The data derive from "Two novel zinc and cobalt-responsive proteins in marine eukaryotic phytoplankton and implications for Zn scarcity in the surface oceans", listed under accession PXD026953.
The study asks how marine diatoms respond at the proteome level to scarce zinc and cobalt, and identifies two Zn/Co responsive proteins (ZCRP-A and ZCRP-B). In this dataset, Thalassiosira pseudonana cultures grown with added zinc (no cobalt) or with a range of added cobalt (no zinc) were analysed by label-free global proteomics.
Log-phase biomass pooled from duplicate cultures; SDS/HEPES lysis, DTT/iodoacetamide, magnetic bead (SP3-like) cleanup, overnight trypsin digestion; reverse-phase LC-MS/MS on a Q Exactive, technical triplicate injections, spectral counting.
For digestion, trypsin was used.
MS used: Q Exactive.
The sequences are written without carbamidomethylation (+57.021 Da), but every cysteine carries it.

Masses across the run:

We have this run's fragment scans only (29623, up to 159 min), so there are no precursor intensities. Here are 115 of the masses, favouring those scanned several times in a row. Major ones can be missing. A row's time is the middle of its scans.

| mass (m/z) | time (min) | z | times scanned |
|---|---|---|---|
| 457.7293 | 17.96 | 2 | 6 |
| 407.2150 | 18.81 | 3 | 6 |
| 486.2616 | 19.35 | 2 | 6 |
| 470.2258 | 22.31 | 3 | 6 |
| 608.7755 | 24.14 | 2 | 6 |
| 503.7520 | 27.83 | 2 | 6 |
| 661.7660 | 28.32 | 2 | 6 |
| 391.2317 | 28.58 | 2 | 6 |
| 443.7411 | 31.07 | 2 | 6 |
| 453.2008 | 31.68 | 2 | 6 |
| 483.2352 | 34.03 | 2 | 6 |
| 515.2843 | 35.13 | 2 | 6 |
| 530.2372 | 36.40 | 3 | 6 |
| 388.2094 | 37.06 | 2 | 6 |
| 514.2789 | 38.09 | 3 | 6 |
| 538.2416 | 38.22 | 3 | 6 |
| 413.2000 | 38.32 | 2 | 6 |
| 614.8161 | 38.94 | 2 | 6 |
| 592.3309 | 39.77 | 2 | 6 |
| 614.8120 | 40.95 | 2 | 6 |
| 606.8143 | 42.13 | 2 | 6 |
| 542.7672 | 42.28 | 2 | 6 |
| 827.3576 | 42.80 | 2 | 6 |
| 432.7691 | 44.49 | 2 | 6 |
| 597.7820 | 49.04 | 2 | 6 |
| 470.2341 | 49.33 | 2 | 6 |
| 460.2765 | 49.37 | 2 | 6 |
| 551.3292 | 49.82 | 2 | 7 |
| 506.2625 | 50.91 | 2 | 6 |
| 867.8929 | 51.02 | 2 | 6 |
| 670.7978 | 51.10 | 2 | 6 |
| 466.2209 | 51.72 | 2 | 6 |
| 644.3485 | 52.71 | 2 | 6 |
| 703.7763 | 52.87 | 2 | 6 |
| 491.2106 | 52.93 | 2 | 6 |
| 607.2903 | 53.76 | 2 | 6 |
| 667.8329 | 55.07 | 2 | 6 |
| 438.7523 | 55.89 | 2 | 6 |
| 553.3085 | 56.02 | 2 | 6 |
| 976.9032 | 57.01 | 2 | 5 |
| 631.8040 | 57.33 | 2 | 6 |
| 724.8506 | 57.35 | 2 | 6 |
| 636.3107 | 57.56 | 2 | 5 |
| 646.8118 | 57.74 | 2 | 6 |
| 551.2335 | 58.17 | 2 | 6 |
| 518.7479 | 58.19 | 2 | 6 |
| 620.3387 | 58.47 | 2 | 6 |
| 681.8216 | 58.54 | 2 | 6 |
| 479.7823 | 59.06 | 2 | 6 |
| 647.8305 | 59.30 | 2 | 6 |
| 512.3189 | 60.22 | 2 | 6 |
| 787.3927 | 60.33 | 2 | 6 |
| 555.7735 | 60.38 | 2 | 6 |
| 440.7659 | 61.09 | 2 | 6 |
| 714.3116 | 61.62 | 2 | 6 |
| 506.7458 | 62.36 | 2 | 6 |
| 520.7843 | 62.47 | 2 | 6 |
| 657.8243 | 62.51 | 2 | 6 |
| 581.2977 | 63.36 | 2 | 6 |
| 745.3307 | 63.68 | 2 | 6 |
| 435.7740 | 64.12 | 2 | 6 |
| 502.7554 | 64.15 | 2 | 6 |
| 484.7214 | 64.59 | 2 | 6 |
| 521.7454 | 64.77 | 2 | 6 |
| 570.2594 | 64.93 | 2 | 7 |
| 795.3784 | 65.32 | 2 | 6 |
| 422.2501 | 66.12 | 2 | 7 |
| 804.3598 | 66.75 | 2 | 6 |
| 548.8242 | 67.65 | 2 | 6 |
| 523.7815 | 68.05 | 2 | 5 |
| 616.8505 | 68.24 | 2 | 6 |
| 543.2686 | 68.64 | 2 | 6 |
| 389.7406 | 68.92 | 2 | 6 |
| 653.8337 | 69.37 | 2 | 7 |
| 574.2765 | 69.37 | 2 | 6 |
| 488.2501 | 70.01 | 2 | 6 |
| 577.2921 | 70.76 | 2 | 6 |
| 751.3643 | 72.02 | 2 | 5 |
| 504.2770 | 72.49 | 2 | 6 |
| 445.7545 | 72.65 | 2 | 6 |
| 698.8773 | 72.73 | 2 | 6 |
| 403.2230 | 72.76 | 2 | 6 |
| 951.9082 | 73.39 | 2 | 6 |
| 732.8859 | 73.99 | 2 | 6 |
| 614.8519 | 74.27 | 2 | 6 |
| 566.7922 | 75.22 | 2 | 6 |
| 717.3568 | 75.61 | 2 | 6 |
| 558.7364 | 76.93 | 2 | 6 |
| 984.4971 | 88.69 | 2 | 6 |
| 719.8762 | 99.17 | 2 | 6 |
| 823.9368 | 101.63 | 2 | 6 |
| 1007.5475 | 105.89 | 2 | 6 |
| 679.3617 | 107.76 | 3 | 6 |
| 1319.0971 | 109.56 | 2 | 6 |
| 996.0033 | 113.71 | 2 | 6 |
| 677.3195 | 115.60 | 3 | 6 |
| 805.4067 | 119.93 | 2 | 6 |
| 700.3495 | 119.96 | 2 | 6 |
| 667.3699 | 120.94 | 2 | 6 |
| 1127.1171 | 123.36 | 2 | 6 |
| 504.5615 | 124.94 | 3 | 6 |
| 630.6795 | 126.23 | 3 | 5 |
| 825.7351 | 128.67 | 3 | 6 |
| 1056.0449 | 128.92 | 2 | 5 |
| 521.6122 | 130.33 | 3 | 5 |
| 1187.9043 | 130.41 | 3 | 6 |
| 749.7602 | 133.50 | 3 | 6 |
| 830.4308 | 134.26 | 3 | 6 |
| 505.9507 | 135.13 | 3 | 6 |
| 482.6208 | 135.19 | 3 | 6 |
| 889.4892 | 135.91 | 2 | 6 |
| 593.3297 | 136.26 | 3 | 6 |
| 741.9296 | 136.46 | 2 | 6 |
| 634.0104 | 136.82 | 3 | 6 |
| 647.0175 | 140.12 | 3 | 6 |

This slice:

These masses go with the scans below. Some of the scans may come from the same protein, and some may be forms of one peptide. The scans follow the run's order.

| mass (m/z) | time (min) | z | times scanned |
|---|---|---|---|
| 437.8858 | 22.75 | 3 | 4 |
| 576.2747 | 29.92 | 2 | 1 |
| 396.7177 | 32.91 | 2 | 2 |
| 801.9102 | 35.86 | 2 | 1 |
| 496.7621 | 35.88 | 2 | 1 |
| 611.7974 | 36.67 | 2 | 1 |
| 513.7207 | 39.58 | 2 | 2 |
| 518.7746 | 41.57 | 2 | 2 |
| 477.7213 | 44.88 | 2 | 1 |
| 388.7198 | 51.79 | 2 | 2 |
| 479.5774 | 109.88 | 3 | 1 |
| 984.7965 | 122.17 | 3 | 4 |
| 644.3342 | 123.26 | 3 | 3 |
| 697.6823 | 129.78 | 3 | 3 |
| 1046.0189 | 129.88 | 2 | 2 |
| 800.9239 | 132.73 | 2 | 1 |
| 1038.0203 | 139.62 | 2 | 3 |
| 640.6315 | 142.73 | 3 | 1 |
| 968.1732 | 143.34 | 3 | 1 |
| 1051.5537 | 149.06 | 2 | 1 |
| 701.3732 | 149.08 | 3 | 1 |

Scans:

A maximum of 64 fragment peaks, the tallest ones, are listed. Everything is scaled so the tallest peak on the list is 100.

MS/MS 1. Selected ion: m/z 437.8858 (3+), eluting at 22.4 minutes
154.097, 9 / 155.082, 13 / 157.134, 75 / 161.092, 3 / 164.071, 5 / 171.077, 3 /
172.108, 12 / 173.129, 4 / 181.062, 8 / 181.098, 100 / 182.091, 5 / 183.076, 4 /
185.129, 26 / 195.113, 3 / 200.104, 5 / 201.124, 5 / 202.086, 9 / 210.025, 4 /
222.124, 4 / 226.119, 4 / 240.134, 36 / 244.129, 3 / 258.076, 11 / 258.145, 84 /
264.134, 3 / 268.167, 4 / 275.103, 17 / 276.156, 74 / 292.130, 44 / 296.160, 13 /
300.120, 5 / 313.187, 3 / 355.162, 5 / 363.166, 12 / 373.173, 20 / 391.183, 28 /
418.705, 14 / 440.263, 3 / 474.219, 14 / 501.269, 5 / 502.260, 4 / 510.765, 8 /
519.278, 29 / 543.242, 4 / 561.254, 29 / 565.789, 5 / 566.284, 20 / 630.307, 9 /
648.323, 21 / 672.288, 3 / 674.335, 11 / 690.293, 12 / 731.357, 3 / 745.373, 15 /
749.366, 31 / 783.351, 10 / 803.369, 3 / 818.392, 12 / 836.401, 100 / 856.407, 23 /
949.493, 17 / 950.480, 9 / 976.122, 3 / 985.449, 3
Ions assigned: [(276.16, "y2"), (391.18, "y3"), (519.28, "y4"), (648.32, "y5"), (749.37, "y6"), (836.40, "y7"), (418.71, "y7++"), (949.49, "y8"), (510.77, "y9++"), (292.13, "b2"), (363.17, "b3"), (258.15, "y2-H2O"), (373.17, "y3-H2O"), (501.27, "y4-H2O"), (630.31, "y5-H2O"), (731.36, "y6-H2O"), (818.39, "y7-H2O"), (565.79, "y10-H2O++"), (566.28, "y10-NH3++"), (275.10, "b2-NH3"), (264.13, "a2"), (157.13, "AL-CO internal"), (172.11, "QA-CO internal"), (173.13, "LS-CO internal"), (185.13, "AL internal"), (200.10, "QA internal"), (201.12, "LS internal"), (244.13, "KD internal"), (313.19, "QAL internal"), (474.22, "TEKD internal")]
Plausible peptides: {"YQALSTEKDEK": "99%"}

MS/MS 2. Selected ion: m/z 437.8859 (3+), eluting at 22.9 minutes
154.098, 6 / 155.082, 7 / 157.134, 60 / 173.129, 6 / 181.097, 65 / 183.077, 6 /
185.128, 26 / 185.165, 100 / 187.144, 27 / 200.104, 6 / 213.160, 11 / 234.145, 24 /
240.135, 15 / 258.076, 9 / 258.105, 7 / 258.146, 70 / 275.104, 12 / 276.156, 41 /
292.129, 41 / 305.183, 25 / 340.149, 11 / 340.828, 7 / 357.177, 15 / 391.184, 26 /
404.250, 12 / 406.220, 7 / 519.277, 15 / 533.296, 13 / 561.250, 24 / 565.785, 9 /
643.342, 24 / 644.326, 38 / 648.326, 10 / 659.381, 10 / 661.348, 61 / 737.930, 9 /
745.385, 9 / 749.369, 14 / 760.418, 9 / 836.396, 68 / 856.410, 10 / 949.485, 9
The same precursor as scan 1. Recurring here: scan 1's b2, y2, y3, y4, y5, y6, y7 and y8.
Ions assigned: [(276.16, "y2"), (391.18, "y3"), (519.28, "y4"), (648.33, "y5"), (749.37, "y6"), (836.40, "y7"), (949.49, "y8"), (292.13, "b2"), (258.15, "y2-H2O"), (565.79, "y10-H2O++"), (275.10, "b2-NH3")]
Plausible peptides: {"YQALSTEKDEK": "99%"}

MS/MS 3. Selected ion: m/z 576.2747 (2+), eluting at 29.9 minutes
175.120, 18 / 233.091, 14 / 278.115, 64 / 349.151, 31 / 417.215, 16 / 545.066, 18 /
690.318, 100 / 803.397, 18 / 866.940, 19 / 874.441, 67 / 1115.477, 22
Ions assigned: [(175.12, "y1"), (690.32, "y6"), (803.40, "y7"), (874.44, "y8"), (278.12, "b2"), (349.15, "b3")]
Plausible peptides: {"YNALTNNGER": "90%"}

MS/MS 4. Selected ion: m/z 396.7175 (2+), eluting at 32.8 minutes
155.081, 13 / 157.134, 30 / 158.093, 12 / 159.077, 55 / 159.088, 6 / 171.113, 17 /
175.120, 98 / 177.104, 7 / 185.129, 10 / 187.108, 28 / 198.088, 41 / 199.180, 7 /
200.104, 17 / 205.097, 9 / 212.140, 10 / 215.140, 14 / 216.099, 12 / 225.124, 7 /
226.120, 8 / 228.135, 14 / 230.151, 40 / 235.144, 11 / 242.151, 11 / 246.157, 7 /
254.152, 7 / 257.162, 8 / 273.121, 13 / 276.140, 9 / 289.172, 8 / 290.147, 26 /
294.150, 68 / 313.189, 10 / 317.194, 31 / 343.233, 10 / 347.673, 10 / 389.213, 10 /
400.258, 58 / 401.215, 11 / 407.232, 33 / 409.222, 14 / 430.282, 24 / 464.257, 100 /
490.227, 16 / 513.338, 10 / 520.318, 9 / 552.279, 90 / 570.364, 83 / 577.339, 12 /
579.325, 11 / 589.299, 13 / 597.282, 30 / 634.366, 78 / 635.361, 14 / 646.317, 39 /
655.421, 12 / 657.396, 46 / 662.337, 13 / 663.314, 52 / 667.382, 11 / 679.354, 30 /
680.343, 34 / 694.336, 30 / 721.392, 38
Ions assigned: [(294.15, "y2"), (407.23, "y3"), (464.26, "y4"), (577.34, "y5"), (289.17, "y5++"), (634.37, "y6"), (721.39, "y7"), (159.08, "b2"), (216.10, "b3"), (646.32, "b7"), (230.15, "y2-CH4SO"), (276.14, "y2-H2O"), (343.23, "y3-CH4SO"), (400.26, "y4-CH4SO"), (513.34, "y5-CH4SO"), (570.36, "y6-CH4SO"), (657.40, "y7-CH4SO"), (198.09, "b3-H2O"), (228.14, "GLG internal")]
Plausible peptides: {"ASGLGLM(+15.99)K": "99%"}

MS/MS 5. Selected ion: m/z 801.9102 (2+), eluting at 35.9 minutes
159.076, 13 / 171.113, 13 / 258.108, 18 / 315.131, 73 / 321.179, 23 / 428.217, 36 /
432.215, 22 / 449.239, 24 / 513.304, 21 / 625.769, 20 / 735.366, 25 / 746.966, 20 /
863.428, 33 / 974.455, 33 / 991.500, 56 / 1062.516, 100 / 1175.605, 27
Ions assigned: [(321.18, "y3"), (449.24, "y4"), (735.37, "y7"), (863.43, "y8"), (432.22, "y8++"), (991.50, "y9"), (1062.52, "y10"), (1175.61, "y11"), (171.11, "b2"), (428.22, "b4"), (974.46, "y9-NH3"), (258.11, "EQ internal"), (315.13, "GEQ internal")]
Plausible peptides: {"IGEQLAQQTNAQSSK": "99%"}

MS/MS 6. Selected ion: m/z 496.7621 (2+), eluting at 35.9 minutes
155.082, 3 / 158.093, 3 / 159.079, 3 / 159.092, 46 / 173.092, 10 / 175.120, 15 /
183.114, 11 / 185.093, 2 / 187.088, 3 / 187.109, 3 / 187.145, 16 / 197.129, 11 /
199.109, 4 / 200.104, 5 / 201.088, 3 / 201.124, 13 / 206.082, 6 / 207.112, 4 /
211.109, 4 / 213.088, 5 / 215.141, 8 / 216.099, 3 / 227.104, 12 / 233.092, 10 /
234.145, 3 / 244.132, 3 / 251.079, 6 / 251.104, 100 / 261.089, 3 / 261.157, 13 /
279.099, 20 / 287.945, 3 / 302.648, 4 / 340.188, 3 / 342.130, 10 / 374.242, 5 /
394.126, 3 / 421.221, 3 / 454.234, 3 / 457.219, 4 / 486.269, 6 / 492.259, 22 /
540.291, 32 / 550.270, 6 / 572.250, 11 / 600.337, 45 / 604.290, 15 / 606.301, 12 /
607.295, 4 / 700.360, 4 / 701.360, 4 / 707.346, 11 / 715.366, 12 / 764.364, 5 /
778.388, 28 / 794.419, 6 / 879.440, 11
Ions assigned: [(175.12, "y1"), (492.26, "y4"), (606.30, "y5"), (707.35, "y6"), (778.39, "y7"), (879.44, "y8"), (215.14, "b2"), (158.09, "y1-NH3"), (197.13, "b2-H2O"), (187.15, "a2")]
Plausible peptides: {"LTATNPYGR": "99%"}
Probable second peptide in the scan: DYDPELNK, charge 2, m/z 497.23; its peaks: y2 261.16, b2 279.10, y3 374.24, b3 394.13, y5 600.34, y6 715.37

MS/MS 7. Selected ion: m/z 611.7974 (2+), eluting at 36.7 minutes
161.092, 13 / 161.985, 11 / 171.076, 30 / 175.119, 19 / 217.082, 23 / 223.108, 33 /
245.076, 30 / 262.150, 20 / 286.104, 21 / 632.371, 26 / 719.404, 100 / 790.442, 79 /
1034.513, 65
Ions assigned: [(175.12, "y1"), (262.15, "y2"), (632.37, "y6"), (719.40, "y7"), (790.44, "y8"), (1034.51, "y10"), (171.08, "b2-H2O"), (286.10, "b3-H2O"), (161.09, "a2"), (217.08, "TD internal"), (245.08, "DE internal")]
Plausible peptides: {"STDEASSALVSR": "99%"}

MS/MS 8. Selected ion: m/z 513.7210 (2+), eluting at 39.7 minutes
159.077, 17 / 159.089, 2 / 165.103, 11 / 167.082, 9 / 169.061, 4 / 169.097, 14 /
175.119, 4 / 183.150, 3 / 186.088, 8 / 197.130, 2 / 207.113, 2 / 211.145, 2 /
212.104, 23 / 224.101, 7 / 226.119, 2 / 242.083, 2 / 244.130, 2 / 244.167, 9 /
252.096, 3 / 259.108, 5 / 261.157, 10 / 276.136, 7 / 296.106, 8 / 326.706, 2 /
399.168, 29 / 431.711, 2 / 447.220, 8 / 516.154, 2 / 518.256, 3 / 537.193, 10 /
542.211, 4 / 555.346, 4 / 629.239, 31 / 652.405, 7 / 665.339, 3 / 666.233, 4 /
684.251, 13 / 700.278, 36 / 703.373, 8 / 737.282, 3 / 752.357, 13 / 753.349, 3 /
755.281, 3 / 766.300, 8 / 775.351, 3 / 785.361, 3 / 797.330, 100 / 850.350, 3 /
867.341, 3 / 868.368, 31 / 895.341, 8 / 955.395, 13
Ions assigned: [(542.21, "y5"), (629.24, "y6"), (700.28, "y7"), (797.33, "y8"), (868.37, "y9"), (955.40, "y10"), (159.08, "b2"), (766.30, "b9"), (895.34, "b10"), (850.35, "y9-H2O"), (212.10, "b3-H2O"), (169.10, "AP internal"), (537.19, "PASGSD(+21.98) internal")]
Plausible peptides: {"ASAPASGSDEL, carrying a sodium ion in place of a proton (+21.982 Da) at an undetermined site": "90%"}

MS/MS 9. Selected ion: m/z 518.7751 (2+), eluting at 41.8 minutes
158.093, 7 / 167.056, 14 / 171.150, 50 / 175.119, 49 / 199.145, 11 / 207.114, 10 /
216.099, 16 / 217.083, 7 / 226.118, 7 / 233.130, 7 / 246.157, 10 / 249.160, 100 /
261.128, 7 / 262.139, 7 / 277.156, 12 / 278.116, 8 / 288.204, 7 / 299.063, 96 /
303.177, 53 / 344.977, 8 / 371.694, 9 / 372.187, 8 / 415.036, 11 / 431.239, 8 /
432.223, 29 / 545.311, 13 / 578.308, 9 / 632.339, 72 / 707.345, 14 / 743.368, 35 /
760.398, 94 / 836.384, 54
Ions assigned: [(175.12, "y1"), (303.18, "y2"), (432.22, "y3"), (545.31, "y4"), (632.34, "y5"), (760.40, "y6"), (277.16, "b2"), (158.09, "y1-NH3"), (743.37, "y6-NH3"), (371.69, "y6-H2O++"), (372.19, "y6-NH3++"), (249.16, "a2"), (216.10, "QS internal")]
Plausible peptides: {"YLQSIEQR": "99%"}

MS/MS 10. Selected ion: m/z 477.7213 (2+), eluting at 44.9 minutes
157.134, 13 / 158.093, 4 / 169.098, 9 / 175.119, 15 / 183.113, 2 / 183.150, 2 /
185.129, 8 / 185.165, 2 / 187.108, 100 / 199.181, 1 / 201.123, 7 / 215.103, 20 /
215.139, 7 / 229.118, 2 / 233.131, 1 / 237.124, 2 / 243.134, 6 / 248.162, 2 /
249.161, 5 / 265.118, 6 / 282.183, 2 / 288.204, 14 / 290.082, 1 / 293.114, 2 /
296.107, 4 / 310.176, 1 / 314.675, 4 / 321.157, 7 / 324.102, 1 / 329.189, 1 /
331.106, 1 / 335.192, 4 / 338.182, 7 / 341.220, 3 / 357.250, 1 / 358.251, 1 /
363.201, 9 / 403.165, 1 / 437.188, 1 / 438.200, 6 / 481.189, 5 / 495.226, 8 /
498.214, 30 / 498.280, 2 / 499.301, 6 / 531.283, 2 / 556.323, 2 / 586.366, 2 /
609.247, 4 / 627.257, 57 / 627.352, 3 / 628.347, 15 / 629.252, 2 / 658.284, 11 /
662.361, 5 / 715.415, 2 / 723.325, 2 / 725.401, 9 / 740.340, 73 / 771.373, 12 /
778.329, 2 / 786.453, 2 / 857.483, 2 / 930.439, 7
Ions assigned: [(175.12, "y1"), (338.18, "y2"), (498.21, "y3"), (627.26, "y4"), (740.34, "y5"), (215.10, "b2"), (158.09, "y1-NH3"), (321.16, "y2-NH3"), (481.19, "y3-NH3"), (609.25, "y4-H2O"), (310.18, "b3-H2O"), (187.11, "a2"), (215.14, "IE-CO internal"), (243.13, "IE internal"), (290.08, "EC internal"), (296.11, "CY-CO internal"), (324.10, "CY internal"), (403.17, "IEC internal")]
Plausible peptides: {"DVIECYR": "99%"}

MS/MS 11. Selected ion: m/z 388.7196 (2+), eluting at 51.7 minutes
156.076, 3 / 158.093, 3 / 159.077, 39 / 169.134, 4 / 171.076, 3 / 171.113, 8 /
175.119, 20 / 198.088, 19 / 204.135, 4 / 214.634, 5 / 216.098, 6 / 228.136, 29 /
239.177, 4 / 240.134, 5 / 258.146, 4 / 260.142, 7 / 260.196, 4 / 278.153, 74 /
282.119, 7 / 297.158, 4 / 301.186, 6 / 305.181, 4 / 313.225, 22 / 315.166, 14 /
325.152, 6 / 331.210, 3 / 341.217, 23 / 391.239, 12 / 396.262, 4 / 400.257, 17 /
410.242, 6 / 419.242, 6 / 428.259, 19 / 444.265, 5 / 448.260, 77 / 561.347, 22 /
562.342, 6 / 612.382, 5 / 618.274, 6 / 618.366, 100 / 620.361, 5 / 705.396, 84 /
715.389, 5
Against scan 4, this peptide measures about 16.00 Da lighter. Shared peaks include scan 4's b2 and b3. Shifted by that mass: that scan's y2 to 278.15, y3 to 391.24, y4 to 448.26, y5 to 561.35, y6 to 618.37.
Ions assigned: [(278.15, "y2"), (391.24, "y3"), (448.26, "y4"), (561.35, "y5"), (618.37, "y6"), (705.40, "y7"), (159.08, "b2"), (216.10, "b3"), (260.14, "y2-H2O"), (198.09, "b3-H2O"), (171.11, "GL internal"), (228.14, "GLG internal"), (240.13, "SGL-H2O internal"), (258.15, "SGL internal"), (315.17, "SGLG internal"), (341.22, "GLGL internal")]
Plausible peptides: {"ASGLGLMK": "99%"}

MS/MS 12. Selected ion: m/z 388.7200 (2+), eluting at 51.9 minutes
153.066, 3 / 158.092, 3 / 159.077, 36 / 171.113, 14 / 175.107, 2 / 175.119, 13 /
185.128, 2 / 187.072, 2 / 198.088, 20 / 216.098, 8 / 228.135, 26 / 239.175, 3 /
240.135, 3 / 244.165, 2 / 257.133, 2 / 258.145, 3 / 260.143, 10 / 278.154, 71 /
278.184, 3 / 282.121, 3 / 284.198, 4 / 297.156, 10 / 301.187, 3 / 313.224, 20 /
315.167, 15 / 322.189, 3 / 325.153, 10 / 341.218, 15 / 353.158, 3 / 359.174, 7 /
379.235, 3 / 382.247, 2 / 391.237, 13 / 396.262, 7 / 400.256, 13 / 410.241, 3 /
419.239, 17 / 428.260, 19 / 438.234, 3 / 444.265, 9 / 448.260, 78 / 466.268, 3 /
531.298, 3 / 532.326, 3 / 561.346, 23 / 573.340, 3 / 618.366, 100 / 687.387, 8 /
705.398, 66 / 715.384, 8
Same precursor as scan 11 and at about the same time. Recurring here: that scan's b2, b3, y2, y3, y4, y5, y6 and y7.
Ions assigned: [(278.15, "y2"), (391.24, "y3"), (448.26, "y4"), (561.35, "y5"), (618.37, "y6"), (705.40, "y7"), (159.08, "b2"), (216.10, "b3"), (260.14, "y2-H2O"), (687.39, "y7-H2O"), (198.09, "b3-H2O"), (171.11, "GL internal"), (228.14, "GLG internal"), (240.14, "SGL-H2O internal"), (258.15, "SGL internal"), (284.20, "LGL internal"), (315.17, "SGLG internal"), (341.22, "GLGL internal")]
Plausible peptides: {"ASGLGLMK": "99%"}

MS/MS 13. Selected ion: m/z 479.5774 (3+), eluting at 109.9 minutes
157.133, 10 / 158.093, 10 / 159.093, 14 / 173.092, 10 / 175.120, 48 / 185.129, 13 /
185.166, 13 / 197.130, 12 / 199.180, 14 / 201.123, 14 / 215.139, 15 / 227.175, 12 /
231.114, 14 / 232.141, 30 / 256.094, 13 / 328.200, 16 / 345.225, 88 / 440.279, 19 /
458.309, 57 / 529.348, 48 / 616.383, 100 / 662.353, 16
Ions assigned: nothing assigned
Plausible peptides: no confident match

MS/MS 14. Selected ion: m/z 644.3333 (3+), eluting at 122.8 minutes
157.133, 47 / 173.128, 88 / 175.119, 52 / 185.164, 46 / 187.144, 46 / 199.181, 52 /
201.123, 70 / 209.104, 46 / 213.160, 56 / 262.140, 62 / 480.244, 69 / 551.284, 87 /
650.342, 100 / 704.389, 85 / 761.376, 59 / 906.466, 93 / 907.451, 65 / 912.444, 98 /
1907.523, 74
Ions assigned: [(262.14, "y2"), (480.24, "y4"), (551.28, "y5"), (650.34, "y6"), (906.47, "y8"), (912.44, "b9"), (761.38, "y7-NH3"), (173.13, "SI-CO internal"), (201.12, "SI internal")]
Plausible peptides: {"KPDGSINEALQQVAFADK": "90%"}

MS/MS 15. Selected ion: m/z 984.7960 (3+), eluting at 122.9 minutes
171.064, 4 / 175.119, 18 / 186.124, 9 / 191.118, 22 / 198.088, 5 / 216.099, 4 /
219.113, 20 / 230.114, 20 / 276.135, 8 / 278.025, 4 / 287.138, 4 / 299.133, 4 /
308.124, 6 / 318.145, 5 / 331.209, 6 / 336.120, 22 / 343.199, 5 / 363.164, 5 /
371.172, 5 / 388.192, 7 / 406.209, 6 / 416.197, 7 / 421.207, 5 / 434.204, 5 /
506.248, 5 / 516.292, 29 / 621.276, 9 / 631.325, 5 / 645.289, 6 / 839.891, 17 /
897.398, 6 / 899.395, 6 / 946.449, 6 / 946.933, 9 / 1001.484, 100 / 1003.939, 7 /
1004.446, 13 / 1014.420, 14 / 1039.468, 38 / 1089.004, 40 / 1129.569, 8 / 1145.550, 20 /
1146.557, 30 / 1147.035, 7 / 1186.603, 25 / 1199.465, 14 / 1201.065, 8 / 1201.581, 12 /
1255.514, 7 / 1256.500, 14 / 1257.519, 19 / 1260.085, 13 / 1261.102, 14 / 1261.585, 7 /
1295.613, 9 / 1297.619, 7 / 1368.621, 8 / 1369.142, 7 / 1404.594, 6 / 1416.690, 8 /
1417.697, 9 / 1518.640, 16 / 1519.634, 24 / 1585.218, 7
Ions assigned: [(175.12, "y1"), (331.21, "y3"), (516.29, "y5"), (631.33, "y6"), (1001.48, "y9"), (1129.57, "y10"), (1186.60, "y11"), (1416.69, "y13"), (946.45, "y17++"), (1003.94, "y18++"), (1039.47, "y19++"), (1089.00, "y20++"), (1145.55, "y21++"), (1260.09, "y23++"), (1295.61, "y24++"), (219.11, "b2"), (276.14, "b3"), (363.16, "b4"), (434.20, "b5"), (1297.62, "y12-H2O"), (1201.07, "y22-NH3++"), (416.20, "b5-H2O"), (645.29, "b7-H2O"), (191.12, "a2"), (406.21, "a5"), (186.12, "GK internal"), (198.09, "AGS-H2O internal"), (216.10, "AGS internal"), (230.11, "TQ internal"), (343.20, "TQL internal"), (371.17, "PLC internal"), (1004.45, "y18++ isotope"), (1417.70, "y13 isotope")]
Plausible peptides: {"FAGSATQLVADVDCTTEGKPLCDANGVR": "99%"}

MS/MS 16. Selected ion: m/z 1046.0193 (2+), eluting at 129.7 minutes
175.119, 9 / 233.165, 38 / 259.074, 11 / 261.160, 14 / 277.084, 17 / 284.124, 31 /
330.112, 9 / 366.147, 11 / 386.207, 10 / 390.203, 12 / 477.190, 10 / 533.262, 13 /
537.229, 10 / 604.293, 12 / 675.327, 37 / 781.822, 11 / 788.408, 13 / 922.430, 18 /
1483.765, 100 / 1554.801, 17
Ions assigned: [(533.26, "y4"), (604.29, "y5"), (675.33, "y6"), (788.41, "y7"), (1483.77, "y14"), (1554.80, "y15"), (261.16, "b2"), (390.20, "b3"), (537.23, "b4"), (386.21, "y3-H2O"), (233.17, "a2"), (259.07, "EM(+15.99)-H2O internal"), (277.08, "EM(+15.99) internal"), (284.12, "PAD internal")]
Plausible peptides: {"FLEM(+15.99)APADLDALIAAEEQK": "90%"}

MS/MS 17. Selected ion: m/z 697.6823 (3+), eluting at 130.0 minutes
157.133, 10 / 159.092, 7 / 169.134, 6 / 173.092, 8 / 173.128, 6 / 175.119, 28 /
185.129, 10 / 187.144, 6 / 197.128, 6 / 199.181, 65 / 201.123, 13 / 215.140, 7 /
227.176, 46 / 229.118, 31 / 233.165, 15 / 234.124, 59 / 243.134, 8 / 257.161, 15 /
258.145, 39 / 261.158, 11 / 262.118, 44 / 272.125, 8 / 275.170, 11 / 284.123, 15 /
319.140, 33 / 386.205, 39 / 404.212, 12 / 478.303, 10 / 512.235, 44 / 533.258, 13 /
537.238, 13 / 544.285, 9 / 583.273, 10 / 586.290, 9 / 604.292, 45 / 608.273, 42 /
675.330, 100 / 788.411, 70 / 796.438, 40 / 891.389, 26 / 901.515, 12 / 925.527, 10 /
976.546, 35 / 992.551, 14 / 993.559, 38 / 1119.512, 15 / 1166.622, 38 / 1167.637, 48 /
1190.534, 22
Same neutral mass as scan 16, in a different charge state and at about the same time. Recurring here: that scan's b2, b4, y4, y5, y6 and y7.
Ions assigned: [(275.17, "y2"), (404.21, "y3"), (533.26, "y4"), (604.29, "y5"), (675.33, "y6"), (788.41, "y7"), (544.29, "y10++"), (261.16, "b2"), (537.24, "b4"), (608.27, "b5"), (891.39, "b8"), (1119.51, "b10"), (1190.53, "b11"), (257.16, "y2-H2O"), (258.15, "y2-NH3"), (386.21, "y3-H2O"), (586.29, "y5-H2O"), (233.17, "a2"), (157.13, "AL-CO internal"), (185.13, "AL internal"), (199.18, "LI-CO internal"), (201.12, "DL-CO internal"), (215.14, "LE-CO internal"), (227.18, "LI internal"), (229.12, "DL internal"), (243.13, "LE internal"), (272.13, "AAE internal"), (284.12, "PAD internal"), (512.24, "PADLD internal"), (583.27, "PADLDA internal")]
Plausible peptides: {"FLEM(+15.99)APADLDALIAAEEQK": "99%"}

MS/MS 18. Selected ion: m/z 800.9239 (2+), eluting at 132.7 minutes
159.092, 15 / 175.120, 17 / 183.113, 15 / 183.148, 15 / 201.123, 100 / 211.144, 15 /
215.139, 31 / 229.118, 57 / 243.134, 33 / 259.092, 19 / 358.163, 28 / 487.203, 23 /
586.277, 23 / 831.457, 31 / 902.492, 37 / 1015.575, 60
Ions assigned: [(831.46, "y8"), (902.49, "y9"), (1015.58, "y10"), (229.12, "b2"), (358.16, "b3"), (487.20, "b4"), (586.28, "b5"), (201.12, "a2"), (215.14, "LE-CO internal"), (243.13, "LE internal"), (259.09, "EE internal")]
Plausible peptides: {"DLEEVLASGNELLAK": "90%"}

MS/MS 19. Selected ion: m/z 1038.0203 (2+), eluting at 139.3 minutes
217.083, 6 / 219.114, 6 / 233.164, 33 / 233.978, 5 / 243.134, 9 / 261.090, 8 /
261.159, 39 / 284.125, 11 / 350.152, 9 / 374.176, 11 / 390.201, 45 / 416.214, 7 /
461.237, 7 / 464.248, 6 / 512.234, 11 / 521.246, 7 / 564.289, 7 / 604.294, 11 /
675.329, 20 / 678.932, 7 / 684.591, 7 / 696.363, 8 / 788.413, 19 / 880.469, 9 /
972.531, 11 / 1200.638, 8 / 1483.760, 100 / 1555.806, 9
Compared with scan 16, this peptide measures about 16.00 Da lighter. The peaks in common include that scan's b2, b3, y5, y6, y7 and y14.
Ions assigned: [(604.29, "y5"), (675.33, "y6"), (788.41, "y7"), (972.53, "y9"), (1200.64, "y11"), (1483.76, "y14"), (261.16, "b2"), (390.20, "b3"), (521.25, "b4"), (233.16, "a2"), (243.13, "LE internal"), (261.09, "EM internal"), (284.13, "PAD internal"), (374.18, "LEM internal"), (512.23, "PADLD internal")]
Plausible peptides: {"FLEMAPADLDALIAAEEQK": "99%"}

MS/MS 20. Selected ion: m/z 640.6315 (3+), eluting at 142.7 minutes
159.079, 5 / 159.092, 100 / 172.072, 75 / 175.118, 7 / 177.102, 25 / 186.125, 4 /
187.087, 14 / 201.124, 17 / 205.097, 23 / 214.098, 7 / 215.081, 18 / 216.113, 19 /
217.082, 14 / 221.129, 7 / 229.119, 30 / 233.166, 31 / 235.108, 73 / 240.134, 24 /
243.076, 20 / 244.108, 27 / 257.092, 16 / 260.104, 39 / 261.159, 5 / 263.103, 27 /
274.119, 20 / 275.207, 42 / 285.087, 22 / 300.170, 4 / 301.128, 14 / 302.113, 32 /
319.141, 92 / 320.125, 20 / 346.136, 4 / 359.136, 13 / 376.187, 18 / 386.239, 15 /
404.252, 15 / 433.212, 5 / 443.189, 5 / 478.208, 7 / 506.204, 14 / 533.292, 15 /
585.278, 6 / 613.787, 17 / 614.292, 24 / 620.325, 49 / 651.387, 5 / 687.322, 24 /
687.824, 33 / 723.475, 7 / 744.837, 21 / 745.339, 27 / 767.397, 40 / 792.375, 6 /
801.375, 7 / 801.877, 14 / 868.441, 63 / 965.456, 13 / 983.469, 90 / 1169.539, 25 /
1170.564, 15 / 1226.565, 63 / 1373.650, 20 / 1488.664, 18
Ions assigned: [(275.21, "y2"), (404.25, "y3"), (533.29, "y4"), (620.33, "y5"), (767.40, "y6"), (868.44, "y7"), (983.47, "y8"), (1169.54, "y9"), (585.28, "y9++"), (1226.57, "y10"), (613.79, "y10++"), (1373.65, "y11"), (687.32, "y11++"), (1488.66, "y12"), (744.84, "y12++"), (801.38, "y13++"), (172.07, "b2"), (319.14, "b3"), (386.24, "y3-H2O"), (965.46, "y8-H2O"), (792.38, "y13-H2O++"), (301.13, "b3-H2O"), (302.11, "b3-NH3"), (177.10, "GF-CO internal"), (201.12, "ID-CO internal"), (205.10, "GF internal"), (216.11, "GW-CO internal"), (217.08, "DT internal"), (229.12, "ID internal"), (233.17, "FI-CO internal"), (235.11, "FS internal"), (244.11, "GW internal"), (261.16, "FI internal"), (263.10, "DF internal"), (320.13, "DFG internal"), (359.14, "GWD internal"), (376.19, "FID internal"), (506.20, "DFGW internal"), (159.09, "immonium W"), (614.29, "y10++ isotope"), (687.82, "y11++ isotope"), (745.34, "y12++ isotope")]
Plausible peptides: {"NGFIDFGWDTFSEEKK": "99%"}

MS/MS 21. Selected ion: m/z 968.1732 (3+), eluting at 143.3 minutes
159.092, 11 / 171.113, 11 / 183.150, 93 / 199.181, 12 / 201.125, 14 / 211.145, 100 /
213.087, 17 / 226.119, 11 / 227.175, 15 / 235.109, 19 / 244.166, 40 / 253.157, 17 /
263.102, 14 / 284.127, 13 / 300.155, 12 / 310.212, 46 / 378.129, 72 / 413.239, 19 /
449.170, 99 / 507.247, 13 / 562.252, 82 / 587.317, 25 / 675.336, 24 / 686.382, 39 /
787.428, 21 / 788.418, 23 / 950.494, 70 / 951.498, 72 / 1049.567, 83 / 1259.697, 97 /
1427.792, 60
Ions assigned: [(244.17, "y2"), (587.32, "y5"), (686.38, "y6"), (787.43, "y7"), (950.49, "y8"), (1049.57, "y9"), (1259.70, "y11"), (1427.79, "y13"), (263.10, "b2"), (378.13, "b3"), (449.17, "b4"), (562.25, "b5"), (675.34, "b6"), (788.42, "b7"), (235.11, "a2"), (171.11, "GL internal"), (183.15, "PI-CO internal"), (199.18, "IL-CO internal"), (201.13, "TV internal"), (211.15, "PI internal"), (213.09, "DP internal"), (227.18, "IL internal"), (284.13, "ADP internal"), (300.16, "DAI internal"), (310.21, "PIV internal"), (413.24, "DAIL internal"), (951.50, "y8 isotope")]
Plausible peptides: {"DFDAILLETTGLADPAPIVYTVQTNPK": "99%"}

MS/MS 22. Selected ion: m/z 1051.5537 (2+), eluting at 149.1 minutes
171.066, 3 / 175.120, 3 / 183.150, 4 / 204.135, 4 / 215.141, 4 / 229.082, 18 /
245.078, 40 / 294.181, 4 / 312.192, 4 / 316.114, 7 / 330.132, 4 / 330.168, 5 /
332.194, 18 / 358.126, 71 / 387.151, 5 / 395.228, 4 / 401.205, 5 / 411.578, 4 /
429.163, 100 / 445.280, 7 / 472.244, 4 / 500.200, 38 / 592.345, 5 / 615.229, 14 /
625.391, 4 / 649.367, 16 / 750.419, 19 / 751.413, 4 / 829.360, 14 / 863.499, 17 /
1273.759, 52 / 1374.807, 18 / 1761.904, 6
Ions assigned: [(204.14, "y2"), (332.19, "y4"), (445.28, "y5"), (592.35, "y6"), (649.37, "y7"), (750.42, "y8"), (863.50, "y9"), (1273.76, "y13"), (1374.81, "y14"), (229.08, "b2"), (358.13, "b3"), (429.16, "b4"), (500.20, "b5"), (615.23, "b6"), (829.36, "b8"), (330.13, "a3"), (215.14, "LT internal"), (245.08, "DE internal"), (294.18, "LTP-H2O internal"), (312.19, "LTP internal"), (316.11, "DEA internal"), (330.17, "DLT internal"), (387.15, "DEAA internal"), (401.21, "ADLT internal"), (625.39, "PITVIT internal")]
Plausible peptides: {"(+42.01)-ADEAADLTPITVITGFLGAGK": "99%"}

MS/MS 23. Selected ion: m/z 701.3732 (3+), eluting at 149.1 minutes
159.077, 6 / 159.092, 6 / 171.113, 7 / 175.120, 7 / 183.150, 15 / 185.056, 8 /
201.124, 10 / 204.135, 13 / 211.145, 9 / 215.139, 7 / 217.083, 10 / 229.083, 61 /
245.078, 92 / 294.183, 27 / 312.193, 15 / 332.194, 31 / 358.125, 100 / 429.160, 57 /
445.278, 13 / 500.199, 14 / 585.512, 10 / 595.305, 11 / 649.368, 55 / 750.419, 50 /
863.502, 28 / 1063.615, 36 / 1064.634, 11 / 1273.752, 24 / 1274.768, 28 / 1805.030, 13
The same neutral mass as scan 22, at another charge and at about the same time. Shared peaks include scan 22's b5, y2, y4, y5, y7, y8, y9 and y13.
Ions assigned: [(204.14, "y2"), (332.19, "y4"), (445.28, "y5"), (649.37, "y7"), (750.42, "y8"), (863.50, "y9"), (1063.62, "y11"), (1273.75, "y13"), (229.08, "b2"), (358.13, "b3"), (429.16, "b4"), (500.20, "b5"), (159.08, "TG internal"), (171.11, "LG internal"), (183.15, "PI-CO internal"), (201.12, "TV internal"), (211.15, "PI internal"), (215.14, "LT internal"), (217.08, "DE-CO internal"), (245.08, "DE internal"), (294.18, "LTP-H2O internal"), (312.19, "LTP internal")]
Plausible peptides: {"(+42.01)-ADEAADLTPITVITGFLGAGK": "99%"}

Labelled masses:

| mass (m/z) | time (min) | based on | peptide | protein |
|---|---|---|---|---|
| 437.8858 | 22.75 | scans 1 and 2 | YQALSTEKDEK | Thioredoxin domain-containing protein (B8C4S9) |
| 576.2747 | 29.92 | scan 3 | YNALTNNGER | Methyltransferase type 11 domain-containing protein (B8BU16) |
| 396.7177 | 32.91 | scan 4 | ASGLGLM(+15.99)K | Thioredoxin domain-containing protein (B8C4S9) |
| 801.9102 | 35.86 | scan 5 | IGEQLAQQTNAQSSK | Methyltransferase type 11 domain-containing protein (B8BU16) |
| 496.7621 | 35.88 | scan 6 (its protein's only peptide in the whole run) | LTATNPYGR | GALE1 (rests on one peptide) |
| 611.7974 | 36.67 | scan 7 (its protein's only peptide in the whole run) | STDEASSALVSR | Uncharacterized protein (B8C5N7) (rests on one peptide) |
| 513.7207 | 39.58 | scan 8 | ASAPASGSDEL and a sodium ion in place of a proton (+21.982 Da), position not fixed by the fragments | Thioredoxin domain-containing protein (B8C4S9) |
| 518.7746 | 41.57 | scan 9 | YLQSIEQR | Uncharacterized protein (B8LC69) |
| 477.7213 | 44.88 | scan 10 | DVIECYR | Uncharacterized protein (B8LC69) |
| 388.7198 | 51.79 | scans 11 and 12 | ASGLGLMK | Thioredoxin domain-containing protein (B8C4S9) |
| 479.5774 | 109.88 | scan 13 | unknown | - |
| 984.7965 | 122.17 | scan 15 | FAGSATQLVADVDCTTEGKPLCDANGVR | Thioredoxin domain-containing protein (B8C4S9) |
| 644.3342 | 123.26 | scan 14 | KPDGSINEALQQVAFADK | CobW C-terminal domain-containing protein (B8BVJ4) |
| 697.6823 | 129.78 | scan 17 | FLEM(+15.99)APADLDALIAAEEQK | Thioredoxin domain-containing protein (B8C4S9) |
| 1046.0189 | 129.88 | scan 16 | FLEM(+15.99)APADLDALIAAEEQK | Thioredoxin domain-containing protein (B8C4S9) |
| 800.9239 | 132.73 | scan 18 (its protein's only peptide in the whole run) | DLEEVLASGNELLAK | 60S ACIDIC ribosomal protein P2 (B8BTG2) (rests on one peptide) |
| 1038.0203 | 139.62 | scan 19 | FLEMAPADLDALIAAEEQK | Thioredoxin domain-containing protein (B8C4S9) |
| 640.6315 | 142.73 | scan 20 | NGFIDFGWDTFSEEKK | Uncharacterized protein (B8CFG4) |
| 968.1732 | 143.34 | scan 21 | DFDAILLETTGLADPAPIVYTVQTNPK | CobW C-terminal domain-containing protein (B8BVJ4) |
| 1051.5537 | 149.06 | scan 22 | (+42.01)-ADEAADLTPITVITGFLGAGK | CobW C-terminal domain-containing protein (B8BVJ4) |
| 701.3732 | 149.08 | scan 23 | (+42.01)-ADEAADLTPITVITGFLGAGK | CobW C-terminal domain-containing protein (B8BVJ4) |

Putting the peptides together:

- Scans 1, 2, 4, 8, 11, 12, 15, 16, 17 and 19: 5 peptides of Thioredoxin domain-containing protein (THAPSDRAFT_28842, B8C4S9, Thalassiosira pseudonana). These scans cover residues 12-39, 95-113, 132-142, 148-155 and 159-169 of its 169 residues.
- Scans 3 and 5: 2 peptides of Methyltransferase type 11 domain-containing protein (THAPSDRAFT_2325, B8BU16, Thalassiosira pseudonana). These scans cover residues 112-126 and 292-301 of its 317 residues.
- Scans 9 and 10: 2 peptides of Uncharacterized protein (THAPSDRAFT_8838, B8LC69, Thalassiosira pseudonana). These scans cover residues 77-84 and 101-107 of its 149 residues.
- Scans 14, 21, 22 and 23: 3 peptides of CobW C-terminal domain-containing protein (THAPSDRAFT_39666, B8BVJ4, Thalassiosira pseudonana). These scans cover residues 2-22, 94-120 and 147-164 of its 343 residues.